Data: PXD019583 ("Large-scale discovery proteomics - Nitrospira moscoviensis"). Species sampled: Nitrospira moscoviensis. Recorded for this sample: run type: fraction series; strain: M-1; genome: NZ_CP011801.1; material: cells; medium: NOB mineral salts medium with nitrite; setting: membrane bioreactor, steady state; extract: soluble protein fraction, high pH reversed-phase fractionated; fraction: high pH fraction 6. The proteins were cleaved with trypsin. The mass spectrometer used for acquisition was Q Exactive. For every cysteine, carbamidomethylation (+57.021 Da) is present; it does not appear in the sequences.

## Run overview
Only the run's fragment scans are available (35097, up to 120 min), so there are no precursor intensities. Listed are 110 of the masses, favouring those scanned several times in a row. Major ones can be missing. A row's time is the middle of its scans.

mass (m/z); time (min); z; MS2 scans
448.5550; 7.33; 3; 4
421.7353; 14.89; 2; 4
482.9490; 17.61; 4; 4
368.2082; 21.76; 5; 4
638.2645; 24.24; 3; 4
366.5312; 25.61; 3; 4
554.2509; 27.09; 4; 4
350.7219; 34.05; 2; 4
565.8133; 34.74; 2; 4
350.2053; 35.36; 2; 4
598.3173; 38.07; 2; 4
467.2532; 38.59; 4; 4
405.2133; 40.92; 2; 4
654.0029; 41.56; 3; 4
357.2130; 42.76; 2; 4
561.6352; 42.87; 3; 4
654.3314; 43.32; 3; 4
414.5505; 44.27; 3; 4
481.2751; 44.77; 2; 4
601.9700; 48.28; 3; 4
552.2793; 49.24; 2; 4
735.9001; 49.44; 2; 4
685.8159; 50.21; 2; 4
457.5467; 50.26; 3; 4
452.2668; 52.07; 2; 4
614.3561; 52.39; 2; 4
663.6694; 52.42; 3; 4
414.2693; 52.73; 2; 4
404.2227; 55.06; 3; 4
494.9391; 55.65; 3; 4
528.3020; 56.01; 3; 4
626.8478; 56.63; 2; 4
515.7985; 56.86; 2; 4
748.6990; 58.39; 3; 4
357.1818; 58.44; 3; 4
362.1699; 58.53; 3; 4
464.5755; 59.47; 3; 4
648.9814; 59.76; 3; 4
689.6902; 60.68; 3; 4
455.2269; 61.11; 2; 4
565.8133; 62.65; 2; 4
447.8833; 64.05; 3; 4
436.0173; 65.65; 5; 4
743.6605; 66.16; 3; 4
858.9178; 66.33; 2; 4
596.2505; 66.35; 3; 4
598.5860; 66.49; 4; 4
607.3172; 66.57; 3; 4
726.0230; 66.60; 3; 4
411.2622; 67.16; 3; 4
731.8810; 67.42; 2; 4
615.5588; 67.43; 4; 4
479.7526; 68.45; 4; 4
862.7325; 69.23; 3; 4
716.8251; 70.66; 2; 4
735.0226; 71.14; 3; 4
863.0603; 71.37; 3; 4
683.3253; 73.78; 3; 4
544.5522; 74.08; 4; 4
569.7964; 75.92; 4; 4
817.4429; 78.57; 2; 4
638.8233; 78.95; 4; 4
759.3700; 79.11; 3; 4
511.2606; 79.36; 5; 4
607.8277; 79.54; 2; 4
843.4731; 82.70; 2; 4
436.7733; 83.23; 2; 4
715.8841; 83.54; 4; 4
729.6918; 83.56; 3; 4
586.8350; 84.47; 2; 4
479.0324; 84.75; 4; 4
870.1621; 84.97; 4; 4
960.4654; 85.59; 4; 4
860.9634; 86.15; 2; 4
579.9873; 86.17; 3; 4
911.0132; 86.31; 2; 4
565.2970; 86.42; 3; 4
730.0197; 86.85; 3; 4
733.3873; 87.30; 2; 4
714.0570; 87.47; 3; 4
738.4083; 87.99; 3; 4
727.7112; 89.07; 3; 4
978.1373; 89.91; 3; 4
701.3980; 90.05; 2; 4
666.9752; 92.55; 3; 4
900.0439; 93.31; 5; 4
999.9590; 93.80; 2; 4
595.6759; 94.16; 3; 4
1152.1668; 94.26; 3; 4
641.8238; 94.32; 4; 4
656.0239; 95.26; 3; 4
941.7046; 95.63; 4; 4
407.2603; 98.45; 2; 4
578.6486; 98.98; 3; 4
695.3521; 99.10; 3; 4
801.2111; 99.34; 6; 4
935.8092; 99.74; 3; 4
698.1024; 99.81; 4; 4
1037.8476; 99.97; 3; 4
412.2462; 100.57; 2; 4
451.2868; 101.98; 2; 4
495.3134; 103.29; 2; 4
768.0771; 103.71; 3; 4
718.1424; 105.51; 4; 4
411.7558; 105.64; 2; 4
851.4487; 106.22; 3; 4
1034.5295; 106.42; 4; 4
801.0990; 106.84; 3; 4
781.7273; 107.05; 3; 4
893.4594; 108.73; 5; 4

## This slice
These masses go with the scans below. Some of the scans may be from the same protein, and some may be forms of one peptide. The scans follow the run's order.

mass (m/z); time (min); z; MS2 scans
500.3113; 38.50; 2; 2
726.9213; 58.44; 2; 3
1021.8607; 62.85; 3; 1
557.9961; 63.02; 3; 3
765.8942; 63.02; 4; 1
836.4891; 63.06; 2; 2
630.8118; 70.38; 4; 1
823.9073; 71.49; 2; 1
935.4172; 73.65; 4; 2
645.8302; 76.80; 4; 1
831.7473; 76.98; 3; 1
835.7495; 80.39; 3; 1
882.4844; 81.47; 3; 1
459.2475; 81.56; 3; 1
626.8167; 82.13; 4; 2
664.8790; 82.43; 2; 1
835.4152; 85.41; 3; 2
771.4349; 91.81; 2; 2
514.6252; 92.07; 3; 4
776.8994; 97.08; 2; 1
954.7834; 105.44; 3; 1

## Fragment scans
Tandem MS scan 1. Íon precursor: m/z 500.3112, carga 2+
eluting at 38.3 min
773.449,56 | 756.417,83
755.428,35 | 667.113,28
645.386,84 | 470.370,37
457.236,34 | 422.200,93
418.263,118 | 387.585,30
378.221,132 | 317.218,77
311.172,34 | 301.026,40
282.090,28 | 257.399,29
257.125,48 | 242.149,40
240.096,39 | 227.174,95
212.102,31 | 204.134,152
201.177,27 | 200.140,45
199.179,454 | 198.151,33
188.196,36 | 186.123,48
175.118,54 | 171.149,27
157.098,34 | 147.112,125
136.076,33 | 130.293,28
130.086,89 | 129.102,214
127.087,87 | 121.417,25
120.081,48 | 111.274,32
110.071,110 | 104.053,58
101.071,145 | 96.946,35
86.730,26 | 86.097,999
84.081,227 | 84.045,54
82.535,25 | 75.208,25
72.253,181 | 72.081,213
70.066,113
Suggested sequence: LLQQVTLGK 99%
Protein: Uncharacterized protein (NITMOv2_2378, A0A0K2GCW5)
Explained peaks: imm. V 72.081, imm. Q-17 84.045, imm. K-17 84.081, imm. L/I 86.097, imm. Q 101.071, y1-18 129.102, y1-17 130.086, y1 147.112, y2-18 186.123, a2 199.179, y2 204.134, b2 227.174, internal LQ 242.149, internal QQ 257.125, y3 317.218, y7-18(2+) 378.221, y4 418.263, internal QQVT 457.236, y6 645.386, y7-18 755.428, y7-17 756.417, y7 773.449

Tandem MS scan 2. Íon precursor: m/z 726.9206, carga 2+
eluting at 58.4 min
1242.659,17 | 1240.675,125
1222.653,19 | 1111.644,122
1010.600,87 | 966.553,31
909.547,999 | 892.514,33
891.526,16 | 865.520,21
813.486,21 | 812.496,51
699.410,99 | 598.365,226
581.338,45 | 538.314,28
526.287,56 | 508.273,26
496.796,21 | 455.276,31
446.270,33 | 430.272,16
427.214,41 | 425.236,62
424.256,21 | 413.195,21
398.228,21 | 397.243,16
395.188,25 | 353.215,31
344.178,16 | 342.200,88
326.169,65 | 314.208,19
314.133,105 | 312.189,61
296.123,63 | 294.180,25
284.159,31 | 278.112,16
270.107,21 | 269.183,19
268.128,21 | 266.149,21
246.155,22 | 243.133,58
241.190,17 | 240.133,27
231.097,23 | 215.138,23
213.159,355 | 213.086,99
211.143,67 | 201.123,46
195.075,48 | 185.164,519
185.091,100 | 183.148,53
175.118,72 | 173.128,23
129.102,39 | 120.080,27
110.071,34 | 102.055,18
Suggested sequence: VIETTPLTPAALAR 99%
Protein: Uncharacterized protein (NITMOv2_2378, A0A0K2GCW5)
Explained peaks: imm. E 102.055, y1 175.118, internal PL-28 183.148, a2 185.164, internal PL 211.143, internal ET-18 213.086, b2 213.159, internal LT 215.138, internal ET 231.097, internal PAA 240.133, internal IE 243.133, y2 246.155, internal TPL-18 294.180, internal TPL 312.189, a3 314.208, internal IET-18 326.169, b3 342.200, internal IET 344.178, internal PAAL 353.215, internal PAALA 424.256, b4-18 425.236, y4 430.272, y9-18(2+) 446.270, y9(2+) 455.276, y10-18(2+) 496.796, b5-18 526.287, y6-17 581.338, y6 598.365, y7 699.410, y8 812.496, y9-18 891.526, y9-17 892.514, y9 909.547, y10 1010.600, y11 1111.644, y12 1240.675

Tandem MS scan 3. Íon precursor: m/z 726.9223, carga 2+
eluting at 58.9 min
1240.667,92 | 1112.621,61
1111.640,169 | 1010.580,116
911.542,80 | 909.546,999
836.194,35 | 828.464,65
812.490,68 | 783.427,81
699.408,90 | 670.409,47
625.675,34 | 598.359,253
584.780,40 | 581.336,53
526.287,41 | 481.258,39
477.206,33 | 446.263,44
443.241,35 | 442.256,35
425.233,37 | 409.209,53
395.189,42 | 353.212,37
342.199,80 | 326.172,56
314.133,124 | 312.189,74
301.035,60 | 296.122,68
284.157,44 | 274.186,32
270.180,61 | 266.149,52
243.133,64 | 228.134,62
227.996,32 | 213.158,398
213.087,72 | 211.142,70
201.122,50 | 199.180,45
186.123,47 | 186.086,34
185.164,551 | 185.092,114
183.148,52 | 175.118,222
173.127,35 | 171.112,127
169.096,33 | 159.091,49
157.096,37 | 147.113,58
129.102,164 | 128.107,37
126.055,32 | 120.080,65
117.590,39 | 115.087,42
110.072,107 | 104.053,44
Same precursor as scan 2 and at about the same time. Shared peaks include scan 2's y1, y6, y7, y8, y9, y10, y11 and y12.
Suggested sequence: VIETTPLTPAALAR 99%
Protein: Uncharacterized protein (NITMOv2_2378, A0A0K2GCW5)
Explained peaks: internal PA 169.096, y1 175.118, internal PL-28 183.148, a2 185.164, internal PL 211.142, b2 213.158, internal IE 243.133, internal TPL 312.189, b3 342.199, internal PAAL 353.212, b4-18 425.233, b4 443.241, y9-18(2+) 446.263, b5-18 526.287, y6-17 581.336, y6 598.359, y7 699.408, y8 812.490, y9 909.546, y10 1010.580, y11 1111.640, y12 1240.667

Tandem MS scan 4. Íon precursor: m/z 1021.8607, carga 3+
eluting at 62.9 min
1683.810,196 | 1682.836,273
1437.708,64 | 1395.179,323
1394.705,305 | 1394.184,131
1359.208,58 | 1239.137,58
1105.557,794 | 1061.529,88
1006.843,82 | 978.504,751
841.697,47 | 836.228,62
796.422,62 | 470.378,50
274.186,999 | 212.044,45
Suggested sequence: TAPVAEARPPDPAPVRPQSQSVFCIDVR isolated at M+3 60%
Protein: Probable inorganic carbon transporter subunit DabA (dabA, A0A0K2GK39), if the peptide is right
Explained peaks: y2 274.186, b8 796.422, y17(2+) 978.504, b11 1105.557, b26(2+) 1394.184

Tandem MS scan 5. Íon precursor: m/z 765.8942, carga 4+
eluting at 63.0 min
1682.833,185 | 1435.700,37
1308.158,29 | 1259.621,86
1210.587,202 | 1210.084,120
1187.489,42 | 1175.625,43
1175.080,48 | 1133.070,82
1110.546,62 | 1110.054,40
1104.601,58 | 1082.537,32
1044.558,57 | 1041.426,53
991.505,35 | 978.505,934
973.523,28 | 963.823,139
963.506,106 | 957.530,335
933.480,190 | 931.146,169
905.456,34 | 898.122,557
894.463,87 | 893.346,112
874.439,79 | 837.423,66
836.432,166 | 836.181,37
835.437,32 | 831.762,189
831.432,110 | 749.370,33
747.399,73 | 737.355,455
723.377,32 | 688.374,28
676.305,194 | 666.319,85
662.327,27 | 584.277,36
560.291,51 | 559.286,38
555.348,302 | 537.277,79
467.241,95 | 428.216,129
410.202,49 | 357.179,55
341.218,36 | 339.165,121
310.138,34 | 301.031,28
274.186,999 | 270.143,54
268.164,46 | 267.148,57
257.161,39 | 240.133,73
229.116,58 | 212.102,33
Suggested sequence: TAPVAEARPPDPAPVRPQSQSVFCIDVR 90%
Protein: Probable inorganic carbon transporter subunit DabA (dabA, A0A0K2GK39)
Explained peaks: internal ID 229.116, y2-17 257.161, internal APV 268.164, b3 270.143, y2 274.186, internal PPD 310.138, y5 662.327, y22(3+) 831.432, y22(3+)+i 831.762, y14-17(2+) 837.423, y23(3+) 874.439, y15(2+) 894.463, y24(3+) 898.122, y25(3+) 931.146, y26(3+) 963.506, y17(2+) 978.505, y20(2+) 1133.070, y10 1210.587, y12 1435.700

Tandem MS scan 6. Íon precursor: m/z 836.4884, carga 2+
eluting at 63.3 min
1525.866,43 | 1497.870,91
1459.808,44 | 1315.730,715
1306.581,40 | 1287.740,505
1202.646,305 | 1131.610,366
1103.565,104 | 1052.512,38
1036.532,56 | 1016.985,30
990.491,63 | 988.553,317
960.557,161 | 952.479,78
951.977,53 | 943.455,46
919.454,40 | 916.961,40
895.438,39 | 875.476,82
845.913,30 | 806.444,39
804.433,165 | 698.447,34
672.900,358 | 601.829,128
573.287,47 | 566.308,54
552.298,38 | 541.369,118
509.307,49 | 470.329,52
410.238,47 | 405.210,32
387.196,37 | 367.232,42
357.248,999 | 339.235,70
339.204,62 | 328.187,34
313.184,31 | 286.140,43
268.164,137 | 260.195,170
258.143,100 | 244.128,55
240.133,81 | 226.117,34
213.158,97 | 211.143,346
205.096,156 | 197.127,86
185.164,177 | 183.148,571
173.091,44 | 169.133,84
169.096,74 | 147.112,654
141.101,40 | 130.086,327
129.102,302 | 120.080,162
Suggested sequence: VLDGPAPRPLDALPIK 99%
Protein: Putative Quinol-cytochrome c reductase, FeS subunit, modulated with PRC-barrel (Modular protein) (NITMOv2_0734, A0A0K2G8A8)
Explained peaks: y1-18 129.102, y1-17 130.086, internal PA-28 141.101, y1 147.112, internal PA 169.096, internal PL-28 183.148, a2 185.164, internal PL 211.143, b2 213.158, internal GPA 226.117, y2 260.195, internal LDG 286.140, b3 328.187, y3-18 339.235, y3 357.248, y4 470.329, y5 541.369, b11(2+) 566.308, b12(2+) 601.829, y13(2+) 672.900, b8 806.444, b11 1131.610, b12 1202.646, a13 1287.740, b13 1315.730, y14 1459.808, a15 1497.870, b15 1525.866

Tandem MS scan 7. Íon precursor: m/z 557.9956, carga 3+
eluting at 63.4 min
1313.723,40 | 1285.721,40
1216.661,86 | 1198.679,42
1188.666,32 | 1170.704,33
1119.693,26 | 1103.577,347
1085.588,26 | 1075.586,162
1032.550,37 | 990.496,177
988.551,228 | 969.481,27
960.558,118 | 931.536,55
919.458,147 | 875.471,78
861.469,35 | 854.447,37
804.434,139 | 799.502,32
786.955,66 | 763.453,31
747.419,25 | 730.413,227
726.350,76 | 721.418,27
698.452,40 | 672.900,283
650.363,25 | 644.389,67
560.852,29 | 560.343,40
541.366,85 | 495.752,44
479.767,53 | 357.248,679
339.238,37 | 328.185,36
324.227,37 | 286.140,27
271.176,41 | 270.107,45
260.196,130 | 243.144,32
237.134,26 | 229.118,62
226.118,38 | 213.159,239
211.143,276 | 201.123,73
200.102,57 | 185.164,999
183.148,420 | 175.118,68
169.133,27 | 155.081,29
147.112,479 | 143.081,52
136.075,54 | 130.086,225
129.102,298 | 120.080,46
The same neutral mass as scan 6, at another charge and at about the same time. The peaks in common include that scan's b2, b3, y1, y2, y3, y5 and y13(2+).
Suggested sequence: VLDGPAPRPLDALPIK 99%
Protein: Putative Quinol-cytochrome c reductase, FeS subunit, modulated with PRC-barrel (Modular protein) (NITMOv2_0734, A0A0K2G8A8)
Explained peaks: y1-18 129.102, y1-17 130.086, y1 147.112, internal GP 155.081, internal PL-28 183.148, a2 185.164, internal LD-28 201.123, internal PL 211.143, b2 213.159, internal GPA 226.118, internal LD 229.118, y2 260.196, internal DGP 270.107, internal LDG 286.140, internal LPI 324.227, b3 328.185, y3-18 339.238, y3 357.248, y5 541.366, y10(2+) 560.343, y12(2+) 644.389, internal PRPLDA 650.363, y13(2+) 672.900, y14(2+) 730.413, y15(2+) 786.955, y10 1119.693

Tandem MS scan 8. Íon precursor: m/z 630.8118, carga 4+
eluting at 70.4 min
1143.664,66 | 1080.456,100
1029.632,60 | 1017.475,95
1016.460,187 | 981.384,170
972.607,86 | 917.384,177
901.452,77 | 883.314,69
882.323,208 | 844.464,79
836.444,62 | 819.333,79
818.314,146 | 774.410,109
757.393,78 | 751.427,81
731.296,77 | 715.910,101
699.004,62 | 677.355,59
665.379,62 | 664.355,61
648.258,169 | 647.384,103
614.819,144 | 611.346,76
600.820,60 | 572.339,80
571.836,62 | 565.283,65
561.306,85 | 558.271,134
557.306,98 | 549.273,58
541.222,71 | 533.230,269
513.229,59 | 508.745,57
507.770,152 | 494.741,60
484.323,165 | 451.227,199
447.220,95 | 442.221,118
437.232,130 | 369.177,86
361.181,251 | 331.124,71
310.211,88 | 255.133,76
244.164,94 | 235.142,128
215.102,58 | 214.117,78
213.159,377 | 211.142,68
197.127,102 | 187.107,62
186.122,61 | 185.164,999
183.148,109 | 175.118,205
Suggested sequence: VIVDPLSHEISHIVVSM(+15.99)N(+0.98)GDGER 90%
Protein: Putative Quinol-cytochrome c reductase, FeS subunit, modulated with PRC-barrel (Modular protein) (NITMOv2_0734, A0A0K2G8A8)
Explained peaks: y1 175.118, a2 185.164, b2 213.159, y3 361.181, y5 533.230, y6 648.258, b12(2+) 664.355, internal PLSHEI 677.355, y7-64 731.296, y8 882.323, y9 981.384, y10-64 1016.460, y10 1080.456

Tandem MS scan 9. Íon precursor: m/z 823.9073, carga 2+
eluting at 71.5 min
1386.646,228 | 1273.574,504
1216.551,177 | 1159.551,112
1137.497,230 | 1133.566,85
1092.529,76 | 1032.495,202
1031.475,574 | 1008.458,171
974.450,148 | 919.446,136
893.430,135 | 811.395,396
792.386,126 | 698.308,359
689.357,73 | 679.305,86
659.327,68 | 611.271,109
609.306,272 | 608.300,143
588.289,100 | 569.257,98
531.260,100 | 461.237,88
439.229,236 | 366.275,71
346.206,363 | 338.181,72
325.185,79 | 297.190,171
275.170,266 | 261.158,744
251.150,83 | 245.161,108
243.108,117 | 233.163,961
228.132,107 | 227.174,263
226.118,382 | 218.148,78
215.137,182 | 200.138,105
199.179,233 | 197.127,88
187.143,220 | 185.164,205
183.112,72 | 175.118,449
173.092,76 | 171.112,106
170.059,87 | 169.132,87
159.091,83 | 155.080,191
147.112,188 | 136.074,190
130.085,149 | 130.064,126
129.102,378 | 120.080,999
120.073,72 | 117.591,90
Suggested sequence: LFLGGQGYLSGDTYR 99%
Protein: Probable inorganic carbon transporter subunit DabA (dabA, A0A0K2GK39)
Explained peaks: imm. F 120.080, imm. Y 136.074, internal LG 171.112, y1 175.118, internal LGG 228.132, a2 233.163, internal GGQ 243.108, b2 261.158, y2 338.181, y3 439.229, y5 611.271, y6 698.308, y7 811.395, y8 974.450, y9 1031.475, y10 1159.551, y11 1216.551, y12 1273.574, y13 1386.646
Probably mixed in: IAPGAVEDTLAACMAR/2 at m/z 823.40, with y7 792.386, y8 893.430, y9 1008.458, y10 1137.497

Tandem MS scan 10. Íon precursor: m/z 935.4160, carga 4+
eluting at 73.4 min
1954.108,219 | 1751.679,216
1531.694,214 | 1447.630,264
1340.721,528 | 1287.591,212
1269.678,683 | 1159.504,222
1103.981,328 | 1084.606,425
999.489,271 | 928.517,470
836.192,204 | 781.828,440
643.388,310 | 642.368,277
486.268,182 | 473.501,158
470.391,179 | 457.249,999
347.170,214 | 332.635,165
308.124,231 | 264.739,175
Suggested sequence: LVLFCAHGSTSENNPFESALDCGACGGNEGKPNAR isolated at M+2 40%; or LVLFCAHGSTSENN(+0.98)PFESALDCGACGGNEGKPNAR isolated at M+1 10%; or LVLFCAHGSTSEN(+0.98)NPFESALDCGACGGNEGKPNAR isolated at M+1 10%
Deamidation and a 13C precursor both add about 1 Da.
Protein: Probable inorganic carbon transporter subunit DabA (dabA, A0A0K2GK39), if the peptide is right
Explained peaks under the best match: y4 457.249, y6 642.368, y15(2+) 781.828, y10 999.489, y21(2+) 1103.981, y13 1287.591, y14 1447.630

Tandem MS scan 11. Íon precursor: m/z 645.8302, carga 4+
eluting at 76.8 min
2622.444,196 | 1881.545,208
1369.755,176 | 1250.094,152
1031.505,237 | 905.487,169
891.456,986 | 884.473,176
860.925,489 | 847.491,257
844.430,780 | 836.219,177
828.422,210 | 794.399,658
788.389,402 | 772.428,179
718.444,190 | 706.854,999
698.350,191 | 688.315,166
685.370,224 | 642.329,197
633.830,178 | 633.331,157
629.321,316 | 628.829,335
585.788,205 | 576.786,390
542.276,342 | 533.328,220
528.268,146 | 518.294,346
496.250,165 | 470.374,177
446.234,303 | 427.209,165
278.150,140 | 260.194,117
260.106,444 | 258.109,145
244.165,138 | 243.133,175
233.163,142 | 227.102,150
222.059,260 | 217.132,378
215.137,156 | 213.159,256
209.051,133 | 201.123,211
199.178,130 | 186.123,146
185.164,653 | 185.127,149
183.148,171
Suggested sequence: TFVHHNPLHSLEYLPFEETIR isolated at M+1 90%
Protein: Probable inorganic carbon transporter subunit DabA (dabA, A0A0K2GK39)
Explained peaks: y3-18(2+) 186.123, internal SL 201.123, internal TI 215.137, b4(2+) 243.133, y7(2+) 446.234, y4 518.294, b9(2+) 542.276, b10-18(2+) 576.786, b10(2+) 585.788, y5-18 629.321, b11-18(2+) 633.331, b11-17(2+) 633.830, b11(2+) 642.329, b12-17(2+) 698.350, b12(2+) 706.854, b13(2+) 788.389, y6 794.399, y7 891.456, b17(2+) 1031.505

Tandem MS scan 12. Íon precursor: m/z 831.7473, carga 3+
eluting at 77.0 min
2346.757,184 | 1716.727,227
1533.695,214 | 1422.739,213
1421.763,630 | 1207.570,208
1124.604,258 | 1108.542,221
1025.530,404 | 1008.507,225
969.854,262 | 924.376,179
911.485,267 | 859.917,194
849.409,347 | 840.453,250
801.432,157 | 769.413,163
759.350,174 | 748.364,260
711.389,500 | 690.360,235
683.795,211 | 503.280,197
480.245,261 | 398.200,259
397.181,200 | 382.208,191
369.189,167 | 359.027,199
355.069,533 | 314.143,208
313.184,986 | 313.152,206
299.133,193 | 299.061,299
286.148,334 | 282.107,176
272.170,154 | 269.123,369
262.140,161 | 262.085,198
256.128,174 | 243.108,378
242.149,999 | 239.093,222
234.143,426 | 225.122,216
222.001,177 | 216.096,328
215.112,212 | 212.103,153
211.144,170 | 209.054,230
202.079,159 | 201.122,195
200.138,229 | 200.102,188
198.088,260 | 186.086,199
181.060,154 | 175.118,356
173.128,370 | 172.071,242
Suggested sequence: LQALNGDGGMDPSLVNAGHALDLSK 90%
Protein: Probable inorganic carbon transporter subunit DabA (dabA, A0A0K2GK39)
Explained peaks: b2-17 225.122, y2 234.143, b2 242.149, internal NAG 243.108, b3 313.184, y14(2+) 711.389, y8 840.453, y9 911.485, y10-17 1008.507, y10 1025.530, y11 1124.604, y14 1421.763

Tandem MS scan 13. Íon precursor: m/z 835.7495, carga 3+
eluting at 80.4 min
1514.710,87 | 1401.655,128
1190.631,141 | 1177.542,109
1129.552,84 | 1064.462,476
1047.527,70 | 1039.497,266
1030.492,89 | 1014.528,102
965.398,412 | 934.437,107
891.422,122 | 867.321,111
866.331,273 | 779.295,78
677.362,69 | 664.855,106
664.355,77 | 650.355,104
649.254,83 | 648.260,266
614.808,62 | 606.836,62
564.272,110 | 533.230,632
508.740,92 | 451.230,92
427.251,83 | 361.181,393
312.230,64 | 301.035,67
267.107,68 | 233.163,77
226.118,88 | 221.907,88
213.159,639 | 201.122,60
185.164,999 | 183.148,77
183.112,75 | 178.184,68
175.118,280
Suggested sequence: VIVDPLSHEISHIVVSMN(+0.98)GDGER isolated at M+1 70%
Protein: Putative Quinol-cytochrome c reductase, FeS subunit, modulated with PRC-barrel (Modular protein) (NITMOv2_0734, A0A0K2G8A8), if the peptide is right
Explained peaks: y1 175.118, internal LS-18 183.112, a2 185.164, internal LS 201.122, b2 213.159, internal HE 267.107, b3 312.230, y3 361.181, b4 427.251, y5 533.230, internal PLSHE 564.272, y6 648.260, b12(2+) 664.355, b12(2+)+i 664.855, internal PLSHEI 677.362, y7 779.295, y8 866.331, y17(2+) 934.437, y9 965.398, y19-18(2+) 1030.492, y19(2+) 1039.497, y10 1064.462, y11 1177.542, b11 1190.631, y13 1401.655, y14 1514.710

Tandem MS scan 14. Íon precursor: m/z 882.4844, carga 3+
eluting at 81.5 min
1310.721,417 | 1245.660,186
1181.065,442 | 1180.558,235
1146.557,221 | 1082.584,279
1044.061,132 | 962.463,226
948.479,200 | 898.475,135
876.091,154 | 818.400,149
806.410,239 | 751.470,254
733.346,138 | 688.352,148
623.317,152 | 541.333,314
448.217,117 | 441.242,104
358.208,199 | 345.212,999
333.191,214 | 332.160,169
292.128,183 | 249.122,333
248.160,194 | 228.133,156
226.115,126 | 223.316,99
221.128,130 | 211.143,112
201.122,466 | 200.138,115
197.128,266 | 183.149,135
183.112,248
Suggested sequence: VTFTLTNTESIKPVYEAPLPVPTK 90%
Protein: DUF928 domain-containing protein (NITMOv2_2889, A0A0K2GEA5)
Explained peaks: b2-18 183.112, b2 201.122, y2 248.160, y3 345.212, y5 541.333, y7 751.470, b19-18(2+) 1044.061, y12 1310.721

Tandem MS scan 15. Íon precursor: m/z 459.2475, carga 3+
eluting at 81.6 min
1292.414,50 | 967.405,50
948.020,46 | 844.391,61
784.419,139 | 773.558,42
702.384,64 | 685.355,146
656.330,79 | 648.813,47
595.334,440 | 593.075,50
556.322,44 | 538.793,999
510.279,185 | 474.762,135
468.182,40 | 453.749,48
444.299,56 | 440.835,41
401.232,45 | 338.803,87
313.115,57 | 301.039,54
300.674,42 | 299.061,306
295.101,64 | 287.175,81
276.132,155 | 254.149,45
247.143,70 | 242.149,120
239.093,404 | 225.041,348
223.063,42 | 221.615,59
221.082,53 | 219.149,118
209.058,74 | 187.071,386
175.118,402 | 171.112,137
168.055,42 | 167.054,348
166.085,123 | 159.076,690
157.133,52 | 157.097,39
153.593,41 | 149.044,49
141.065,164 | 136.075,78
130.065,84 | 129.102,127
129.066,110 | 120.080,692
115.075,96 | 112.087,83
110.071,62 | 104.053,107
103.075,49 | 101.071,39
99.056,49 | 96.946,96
Suggested sequence: DALGAFVEELRR 99%
Protein: Probable inorganic carbon transporter subunit DabA (dabA, A0A0K2GK39)
Explained peaks: internal GA-28 101.071, imm. R-17 112.087, imm. F 120.080, internal GA 129.066, a2 159.076, internal LG 171.112, y1 175.118, b2 187.071, internal FV-28 219.149, internal ALG 242.149, internal FV 247.143, internal GAF 276.132, y4(2+) 287.175, y6(2+) 401.232, y3 444.299, y7(2+) 474.762, y8(2+) 510.279, y9(2+) 538.793, y4-17 556.322, y10(2+) 595.334, b7-18 656.330, y5-17 685.355, y5 702.384, y6-17 784.419

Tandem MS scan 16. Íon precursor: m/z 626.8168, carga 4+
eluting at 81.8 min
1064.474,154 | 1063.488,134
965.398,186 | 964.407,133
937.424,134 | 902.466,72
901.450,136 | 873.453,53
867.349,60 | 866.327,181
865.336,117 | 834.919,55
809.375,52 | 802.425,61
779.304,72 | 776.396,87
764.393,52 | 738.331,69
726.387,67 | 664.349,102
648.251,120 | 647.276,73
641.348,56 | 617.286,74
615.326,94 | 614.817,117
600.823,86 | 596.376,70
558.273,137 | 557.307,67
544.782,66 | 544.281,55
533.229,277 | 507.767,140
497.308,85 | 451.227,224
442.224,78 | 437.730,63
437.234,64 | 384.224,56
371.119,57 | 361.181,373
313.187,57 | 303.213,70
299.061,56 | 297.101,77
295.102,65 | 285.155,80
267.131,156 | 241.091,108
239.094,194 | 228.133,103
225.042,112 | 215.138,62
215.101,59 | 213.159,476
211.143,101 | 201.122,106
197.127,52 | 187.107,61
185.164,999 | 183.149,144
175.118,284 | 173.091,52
Compared with scan 8, the neutral mass is about 15.98 Da lighter. The peaks in common include that scan's b2, b12(2+), y1, y3, y5 and y6. Moved by the same mass: scan 8's y8 to 866.327, y9 to 965.398, y10 to 1064.474.
Suggested sequence: VIVDPLSHEISHIVVSMN(+0.98)GDGER 90%
Protein: Putative Quinol-cytochrome c reductase, FeS subunit, modulated with PRC-barrel (Modular protein) (NITMOv2_0734, A0A0K2G8A8)
Explained peaks: y1 175.118, internal PL-28 183.149, a2 185.164, internal VS 187.107, internal LS 201.122, internal PL 211.143, b2 213.159, internal VD 215.101, y3 361.181, y5 533.229, y6 648.251, b12(2+) 664.349, y7 779.304, y8 866.327, y9 965.398, y10 1064.474

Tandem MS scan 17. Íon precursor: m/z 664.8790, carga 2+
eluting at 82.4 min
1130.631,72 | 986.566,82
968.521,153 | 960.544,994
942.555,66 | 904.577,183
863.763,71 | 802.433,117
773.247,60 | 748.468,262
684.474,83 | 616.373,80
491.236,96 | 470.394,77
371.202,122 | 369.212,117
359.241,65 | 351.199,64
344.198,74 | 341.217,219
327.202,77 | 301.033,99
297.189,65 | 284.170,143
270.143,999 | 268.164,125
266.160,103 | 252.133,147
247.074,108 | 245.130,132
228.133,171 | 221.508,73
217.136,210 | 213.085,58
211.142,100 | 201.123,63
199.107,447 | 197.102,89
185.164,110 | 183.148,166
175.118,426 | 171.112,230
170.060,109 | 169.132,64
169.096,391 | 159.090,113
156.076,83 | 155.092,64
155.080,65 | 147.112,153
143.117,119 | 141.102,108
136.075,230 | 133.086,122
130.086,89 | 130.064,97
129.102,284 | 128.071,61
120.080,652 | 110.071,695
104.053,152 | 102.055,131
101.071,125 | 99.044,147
Suggested sequence: TPAVPDLVFTLR 90%
Protein: Putative Polysaccharide pyruvyl transferase (NITMOv2_3405, A0A0K2GGQ2)
Explained peaks: imm. F 120.080, a2 171.112, y1 175.118, b2 199.107, b3-18 252.133, internal PAV 268.164, b3 270.143, a4 341.217, b4-18 351.199, b4 369.212, y6 748.468, y8 960.544
Probably mixed in: MIVAIADGLSALR/2 at m/z 665.38, with b2 245.130, b3 344.198, y3 359.241, y6 616.373, y8 802.433

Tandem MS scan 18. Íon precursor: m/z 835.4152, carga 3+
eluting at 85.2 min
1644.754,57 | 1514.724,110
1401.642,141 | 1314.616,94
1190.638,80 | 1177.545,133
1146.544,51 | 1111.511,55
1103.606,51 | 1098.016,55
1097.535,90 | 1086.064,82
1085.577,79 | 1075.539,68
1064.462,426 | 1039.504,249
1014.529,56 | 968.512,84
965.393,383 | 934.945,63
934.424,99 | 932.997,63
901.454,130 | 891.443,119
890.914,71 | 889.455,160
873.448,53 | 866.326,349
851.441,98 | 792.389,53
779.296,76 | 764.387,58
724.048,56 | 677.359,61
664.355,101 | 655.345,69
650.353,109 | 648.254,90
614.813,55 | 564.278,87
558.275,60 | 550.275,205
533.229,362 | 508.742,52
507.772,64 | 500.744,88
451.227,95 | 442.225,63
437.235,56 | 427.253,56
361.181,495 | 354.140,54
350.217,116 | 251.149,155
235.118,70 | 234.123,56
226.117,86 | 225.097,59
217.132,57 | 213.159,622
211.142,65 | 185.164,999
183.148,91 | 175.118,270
The same neutral mass as scan 16, at another charge, but 3 min later. Recurring here: scan 16's y1, y3, y5, y6, y7, y8, y9 and y10.
Suggested sequence: VIVDPLSHEISHIVVSMN(+0.98)GDGER 99%
Protein: Putative Quinol-cytochrome c reductase, FeS subunit, modulated with PRC-barrel (Modular protein) (NITMOv2_0734, A0A0K2G8A8)
Explained peaks: y1 175.118, internal PL-28 183.148, a2 185.164, internal PL 211.142, b2 213.159, internal SH 225.097, internal HI 251.149, internal HIV 350.217, internal SHE 354.140, y3 361.181, b4 427.253, y5 533.229, internal PLSHE 564.278, y6 648.254, b12-18(2+) 655.345, b12(2+) 664.355, internal PLSHEI 677.359, y7 779.296, y8 866.326, y16(2+) 890.914, y17(2+) 934.424, y9 965.393, y19(2+) 1039.504, y10 1064.462, b10 1103.606, y21(2+) 1146.544, y11 1177.545, b11 1190.638, y12 1314.616, y13 1401.642, y14 1514.724

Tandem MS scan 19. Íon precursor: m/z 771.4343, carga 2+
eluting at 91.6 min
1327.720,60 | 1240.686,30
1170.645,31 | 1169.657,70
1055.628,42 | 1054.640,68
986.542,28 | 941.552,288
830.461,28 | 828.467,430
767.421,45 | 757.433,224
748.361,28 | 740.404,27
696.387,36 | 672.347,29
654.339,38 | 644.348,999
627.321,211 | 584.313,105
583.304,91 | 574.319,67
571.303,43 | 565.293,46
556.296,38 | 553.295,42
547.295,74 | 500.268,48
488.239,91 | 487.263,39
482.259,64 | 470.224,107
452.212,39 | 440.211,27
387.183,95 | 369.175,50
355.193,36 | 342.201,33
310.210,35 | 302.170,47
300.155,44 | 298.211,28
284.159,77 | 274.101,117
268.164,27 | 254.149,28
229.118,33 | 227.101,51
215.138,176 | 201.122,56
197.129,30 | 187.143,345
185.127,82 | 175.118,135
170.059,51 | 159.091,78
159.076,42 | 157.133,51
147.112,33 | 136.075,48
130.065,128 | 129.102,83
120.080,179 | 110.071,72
Suggested sequence: TLSADLLALPPFQR 99%
Protein: Putative Quinol-cytochrome c reductase, FeS subunit, modulated with PRC-barrel (Modular protein) (NITMOv2_0734, A0A0K2G8A8)
Explained peaks: imm. F 120.080, internal LA-28 157.133, internal SA 159.076, y1 175.118, internal LA 185.127, a2 187.143, b2-18 197.129, internal LS 201.122, b2 215.138, internal DL 229.118, internal SAD 274.101, b3-18 284.159, internal LLA 298.211, internal ADL 300.155, b3 302.170, internal DLL 342.201, b4-18 355.193, internal LSAD 387.183, b5-18 470.224, b5 488.239, y4 547.295, b6-18 583.304, y5-17 627.321, y5 644.348, b7-18 696.387, y6-17 740.404, y6 757.433, b8-18 767.421, y7 828.467, y8 941.552, y9 1054.640, y10 1169.657, y11 1240.686, y12 1327.720

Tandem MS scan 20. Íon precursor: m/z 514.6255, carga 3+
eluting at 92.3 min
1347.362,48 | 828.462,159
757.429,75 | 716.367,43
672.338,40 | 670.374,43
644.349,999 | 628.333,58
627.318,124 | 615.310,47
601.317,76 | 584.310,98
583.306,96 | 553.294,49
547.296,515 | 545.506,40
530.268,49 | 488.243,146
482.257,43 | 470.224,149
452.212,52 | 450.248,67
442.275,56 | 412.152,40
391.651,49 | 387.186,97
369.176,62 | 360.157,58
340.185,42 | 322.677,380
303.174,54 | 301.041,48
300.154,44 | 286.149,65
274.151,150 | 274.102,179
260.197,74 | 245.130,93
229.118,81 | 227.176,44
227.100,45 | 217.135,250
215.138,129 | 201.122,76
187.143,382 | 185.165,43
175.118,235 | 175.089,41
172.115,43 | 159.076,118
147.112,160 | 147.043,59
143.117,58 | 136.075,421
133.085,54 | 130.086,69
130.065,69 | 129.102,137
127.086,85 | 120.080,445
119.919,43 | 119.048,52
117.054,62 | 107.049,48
Same neutral mass as scan 19, in a different charge state. Shared peaks include that scan's b2, y1, y4, y5, y6 and y7.
Suggested sequence: TLSADLLALPPFQR 99%
Protein: Putative Quinol-cytochrome c reductase, FeS subunit, modulated with PRC-barrel (Modular protein) (NITMOv2_0734, A0A0K2G8A8)
Explained peaks: imm. F 120.080, internal SA 159.076, y1 175.118, a2 187.143, internal LS 201.122, b2 215.138, internal LL 227.176, internal DL 229.118, internal SAD 274.102, y4(2+) 274.151, y2-17 286.149, internal ADL 300.154, y2 303.174, y5(2+) 322.677, internal LSAD 387.186, y3 450.248, b5-18 470.224, y4-17 530.268, y4 547.296, b6-18 583.306, b6 601.317, y5-17 627.318, y5 644.349, y6 757.429, y7 828.462

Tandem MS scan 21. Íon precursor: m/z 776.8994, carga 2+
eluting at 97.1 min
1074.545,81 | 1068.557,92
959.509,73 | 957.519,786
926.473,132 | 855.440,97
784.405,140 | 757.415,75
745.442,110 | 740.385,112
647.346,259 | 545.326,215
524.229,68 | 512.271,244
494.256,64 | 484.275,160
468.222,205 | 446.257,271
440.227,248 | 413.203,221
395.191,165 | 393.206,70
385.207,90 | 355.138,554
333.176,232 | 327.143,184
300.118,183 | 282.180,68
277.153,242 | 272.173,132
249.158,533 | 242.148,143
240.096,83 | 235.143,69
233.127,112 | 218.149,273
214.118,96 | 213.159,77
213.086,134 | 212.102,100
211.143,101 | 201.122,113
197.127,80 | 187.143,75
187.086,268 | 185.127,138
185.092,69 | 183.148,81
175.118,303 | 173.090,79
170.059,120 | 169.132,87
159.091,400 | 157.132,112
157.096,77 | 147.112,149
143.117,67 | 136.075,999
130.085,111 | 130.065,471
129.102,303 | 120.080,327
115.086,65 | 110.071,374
Suggested sequence: (-17.03)-QGWLQPDSIVIDAK 99%
Protein: N-acetyl-gamma-glutamyl-phosphate reductase (argC, A0A0K2GB54)
Explained peaks: y1-18 129.102, y1-17 130.085, y1 147.112, imm. W 159.091, y2-17 201.122, y2 218.149, internal PDS 300.118, a3 327.143, y3 333.176, b3 355.138, internal PDSI 413.203, a4 440.227, y4 446.257, b4 468.222, internal PDSIV 512.271, y5 545.326, y7 745.442, y9 957.519, y10-17 1068.557

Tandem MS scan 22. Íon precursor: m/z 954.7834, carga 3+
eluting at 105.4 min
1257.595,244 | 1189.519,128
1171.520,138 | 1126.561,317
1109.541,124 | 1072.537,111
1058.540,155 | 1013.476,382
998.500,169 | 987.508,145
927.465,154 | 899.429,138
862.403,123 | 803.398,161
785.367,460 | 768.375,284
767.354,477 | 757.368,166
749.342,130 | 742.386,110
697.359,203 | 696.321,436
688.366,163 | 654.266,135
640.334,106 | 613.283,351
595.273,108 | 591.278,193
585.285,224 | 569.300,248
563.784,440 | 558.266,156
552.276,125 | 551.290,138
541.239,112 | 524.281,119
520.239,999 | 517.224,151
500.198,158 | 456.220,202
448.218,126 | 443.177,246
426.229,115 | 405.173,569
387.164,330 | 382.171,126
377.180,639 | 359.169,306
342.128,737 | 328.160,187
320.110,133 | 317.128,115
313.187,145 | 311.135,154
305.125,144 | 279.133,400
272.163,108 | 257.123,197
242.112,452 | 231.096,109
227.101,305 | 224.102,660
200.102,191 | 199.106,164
Suggested sequence: GAAGQAIQAMNLMMGLPEDTGLTAPGSYP 90%
Protein: N-acetyl-gamma-glutamyl-phosphate reductase (argC, A0A0K2GB54)
Explained peaks: b3 200.102, internal PGS-18 224.102, internal PGS 242.112, b4 257.123, y2 279.133, internal QAI 313.187, internal AMN 317.128, internal MMG 320.110, internal AAGQ 328.160, internal PED 342.128, y4-18 405.173, internal PEDT 443.177, b6 456.220, internal PEDTG 500.198, y5 520.239, b7-18 551.290, b7-17 552.276, b7 569.300, y6 591.278, internal PEDTGL 613.283, b8 697.359, b10 899.429, b11 1013.476, b12-17 1109.541, b12 1126.561, y12-18 1189.519, b13 1257.595

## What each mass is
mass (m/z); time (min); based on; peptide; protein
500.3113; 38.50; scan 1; LLQQVTLGK; Uncharacterized protein (A0A0K2GCW5)
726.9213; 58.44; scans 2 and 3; VIETTPLTPAALAR; Uncharacterized protein (A0A0K2GCW5)
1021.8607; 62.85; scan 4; TAPVAEARPPDPAPVRPQSQSVFCIDVR isolated at M+3 (uncertain); dabA, if the peptide is right
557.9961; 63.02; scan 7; VLDGPAPRPLDALPIK; Putative Quinol-cytochrome c reductase, FeS subunit, modulated with PRC-barrel (Modular protein) (A0A0K2G8A8)
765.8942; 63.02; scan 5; TAPVAEARPPDPAPVRPQSQSVFCIDVR; dabA
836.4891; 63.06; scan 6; VLDGPAPRPLDALPIK; Putative Quinol-cytochrome c reductase, FeS subunit, modulated with PRC-barrel (Modular protein) (A0A0K2G8A8)
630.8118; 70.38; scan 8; VIVDPLSHEISHIVVSM(+15.99)N(+0.98)GDGER; Putative Quinol-cytochrome c reductase, FeS subunit, modulated with PRC-barrel (Modular protein) (A0A0K2G8A8)
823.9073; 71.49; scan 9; LFLGGQGYLSGDTYR; dabA
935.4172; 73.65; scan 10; LVLFCAHGSTSENNPFESALDCGACGGNEGKPNAR isolated at M+2 (only a guess); dabA, if the peptide is right
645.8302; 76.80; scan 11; TFVHHNPLHSLEYLPFEETIR isolated at M+1; dabA
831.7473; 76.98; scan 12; LQALNGDGGMDPSLVNAGHALDLSK; dabA
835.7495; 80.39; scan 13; VIVDPLSHEISHIVVSMN(+0.98)GDGER isolated at M+1 (uncertain); Putative Quinol-cytochrome c reductase, FeS subunit, modulated with PRC-barrel (Modular protein) (A0A0K2G8A8), if the peptide is right
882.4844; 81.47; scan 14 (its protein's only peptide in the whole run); VTFTLTNTESIKPVYEAPLPVPTK; DUF928 domain-containing protein (A0A0K2GEA5) (rests on one peptide)
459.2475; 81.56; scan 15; DALGAFVEELRR; dabA
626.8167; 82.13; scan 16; VIVDPLSHEISHIVVSMN(+0.98)GDGER; Putative Quinol-cytochrome c reductase, FeS subunit, modulated with PRC-barrel (Modular protein) (A0A0K2G8A8)
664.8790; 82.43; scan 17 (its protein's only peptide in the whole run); TPAVPDLVFTLR; Putative Polysaccharide pyruvyl transferase (A0A0K2GGQ2) (rests on one peptide)
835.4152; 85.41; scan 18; VIVDPLSHEISHIVVSMN(+0.98)GDGER; Putative Quinol-cytochrome c reductase, FeS subunit, modulated with PRC-barrel (Modular protein) (A0A0K2G8A8)
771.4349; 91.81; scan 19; TLSADLLALPPFQR; Putative Quinol-cytochrome c reductase, FeS subunit, modulated with PRC-barrel (Modular protein) (A0A0K2G8A8)
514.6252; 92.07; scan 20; TLSADLLALPPFQR; Putative Quinol-cytochrome c reductase, FeS subunit, modulated with PRC-barrel (Modular protein) (A0A0K2G8A8)
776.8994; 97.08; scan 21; (-17.03)-QGWLQPDSIVIDAK; argC
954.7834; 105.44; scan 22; GAAGQAIQAMNLMMGLPEDTGLTAPGSYP; argC

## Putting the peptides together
- Scans 1, 2 and 3: 2 peptides of Uncharacterized protein (NITMOv2_2378, A0A0K2GCW5). These scans cover residues 25-33 and 55-68 of its 108 residues.
- Scans 5, 9, 11, 12 and 15: 5 peptides of Probable inorganic carbon transporter subunit DabA (dabA, A0A0K2GK39). These scans cover residues 36-56, 60-74, 469-496 and 677-713 of its 1079 residues. Scans 4 and 10 may belong here too.
- Scans 6, 7, 8, 16, 18, 19 and 20: 3 peptides of Putative Quinol-cytochrome c reductase, FeS subunit, modulated with PRC-barrel (Modular protein) (NITMOv2_0734, A0A0K2G8A8). These scans cover residues 24-46, 65-78 and 272-287 of its 312 residues. Scan 13 may belong here too.
- Scans 21 and 22: 2 peptides of N-acetyl-gamma-glutamyl-phosphate reductase (argC, A0A0K2GB54). These scans cover residues 167-180 and 321-349 of its 349 residues.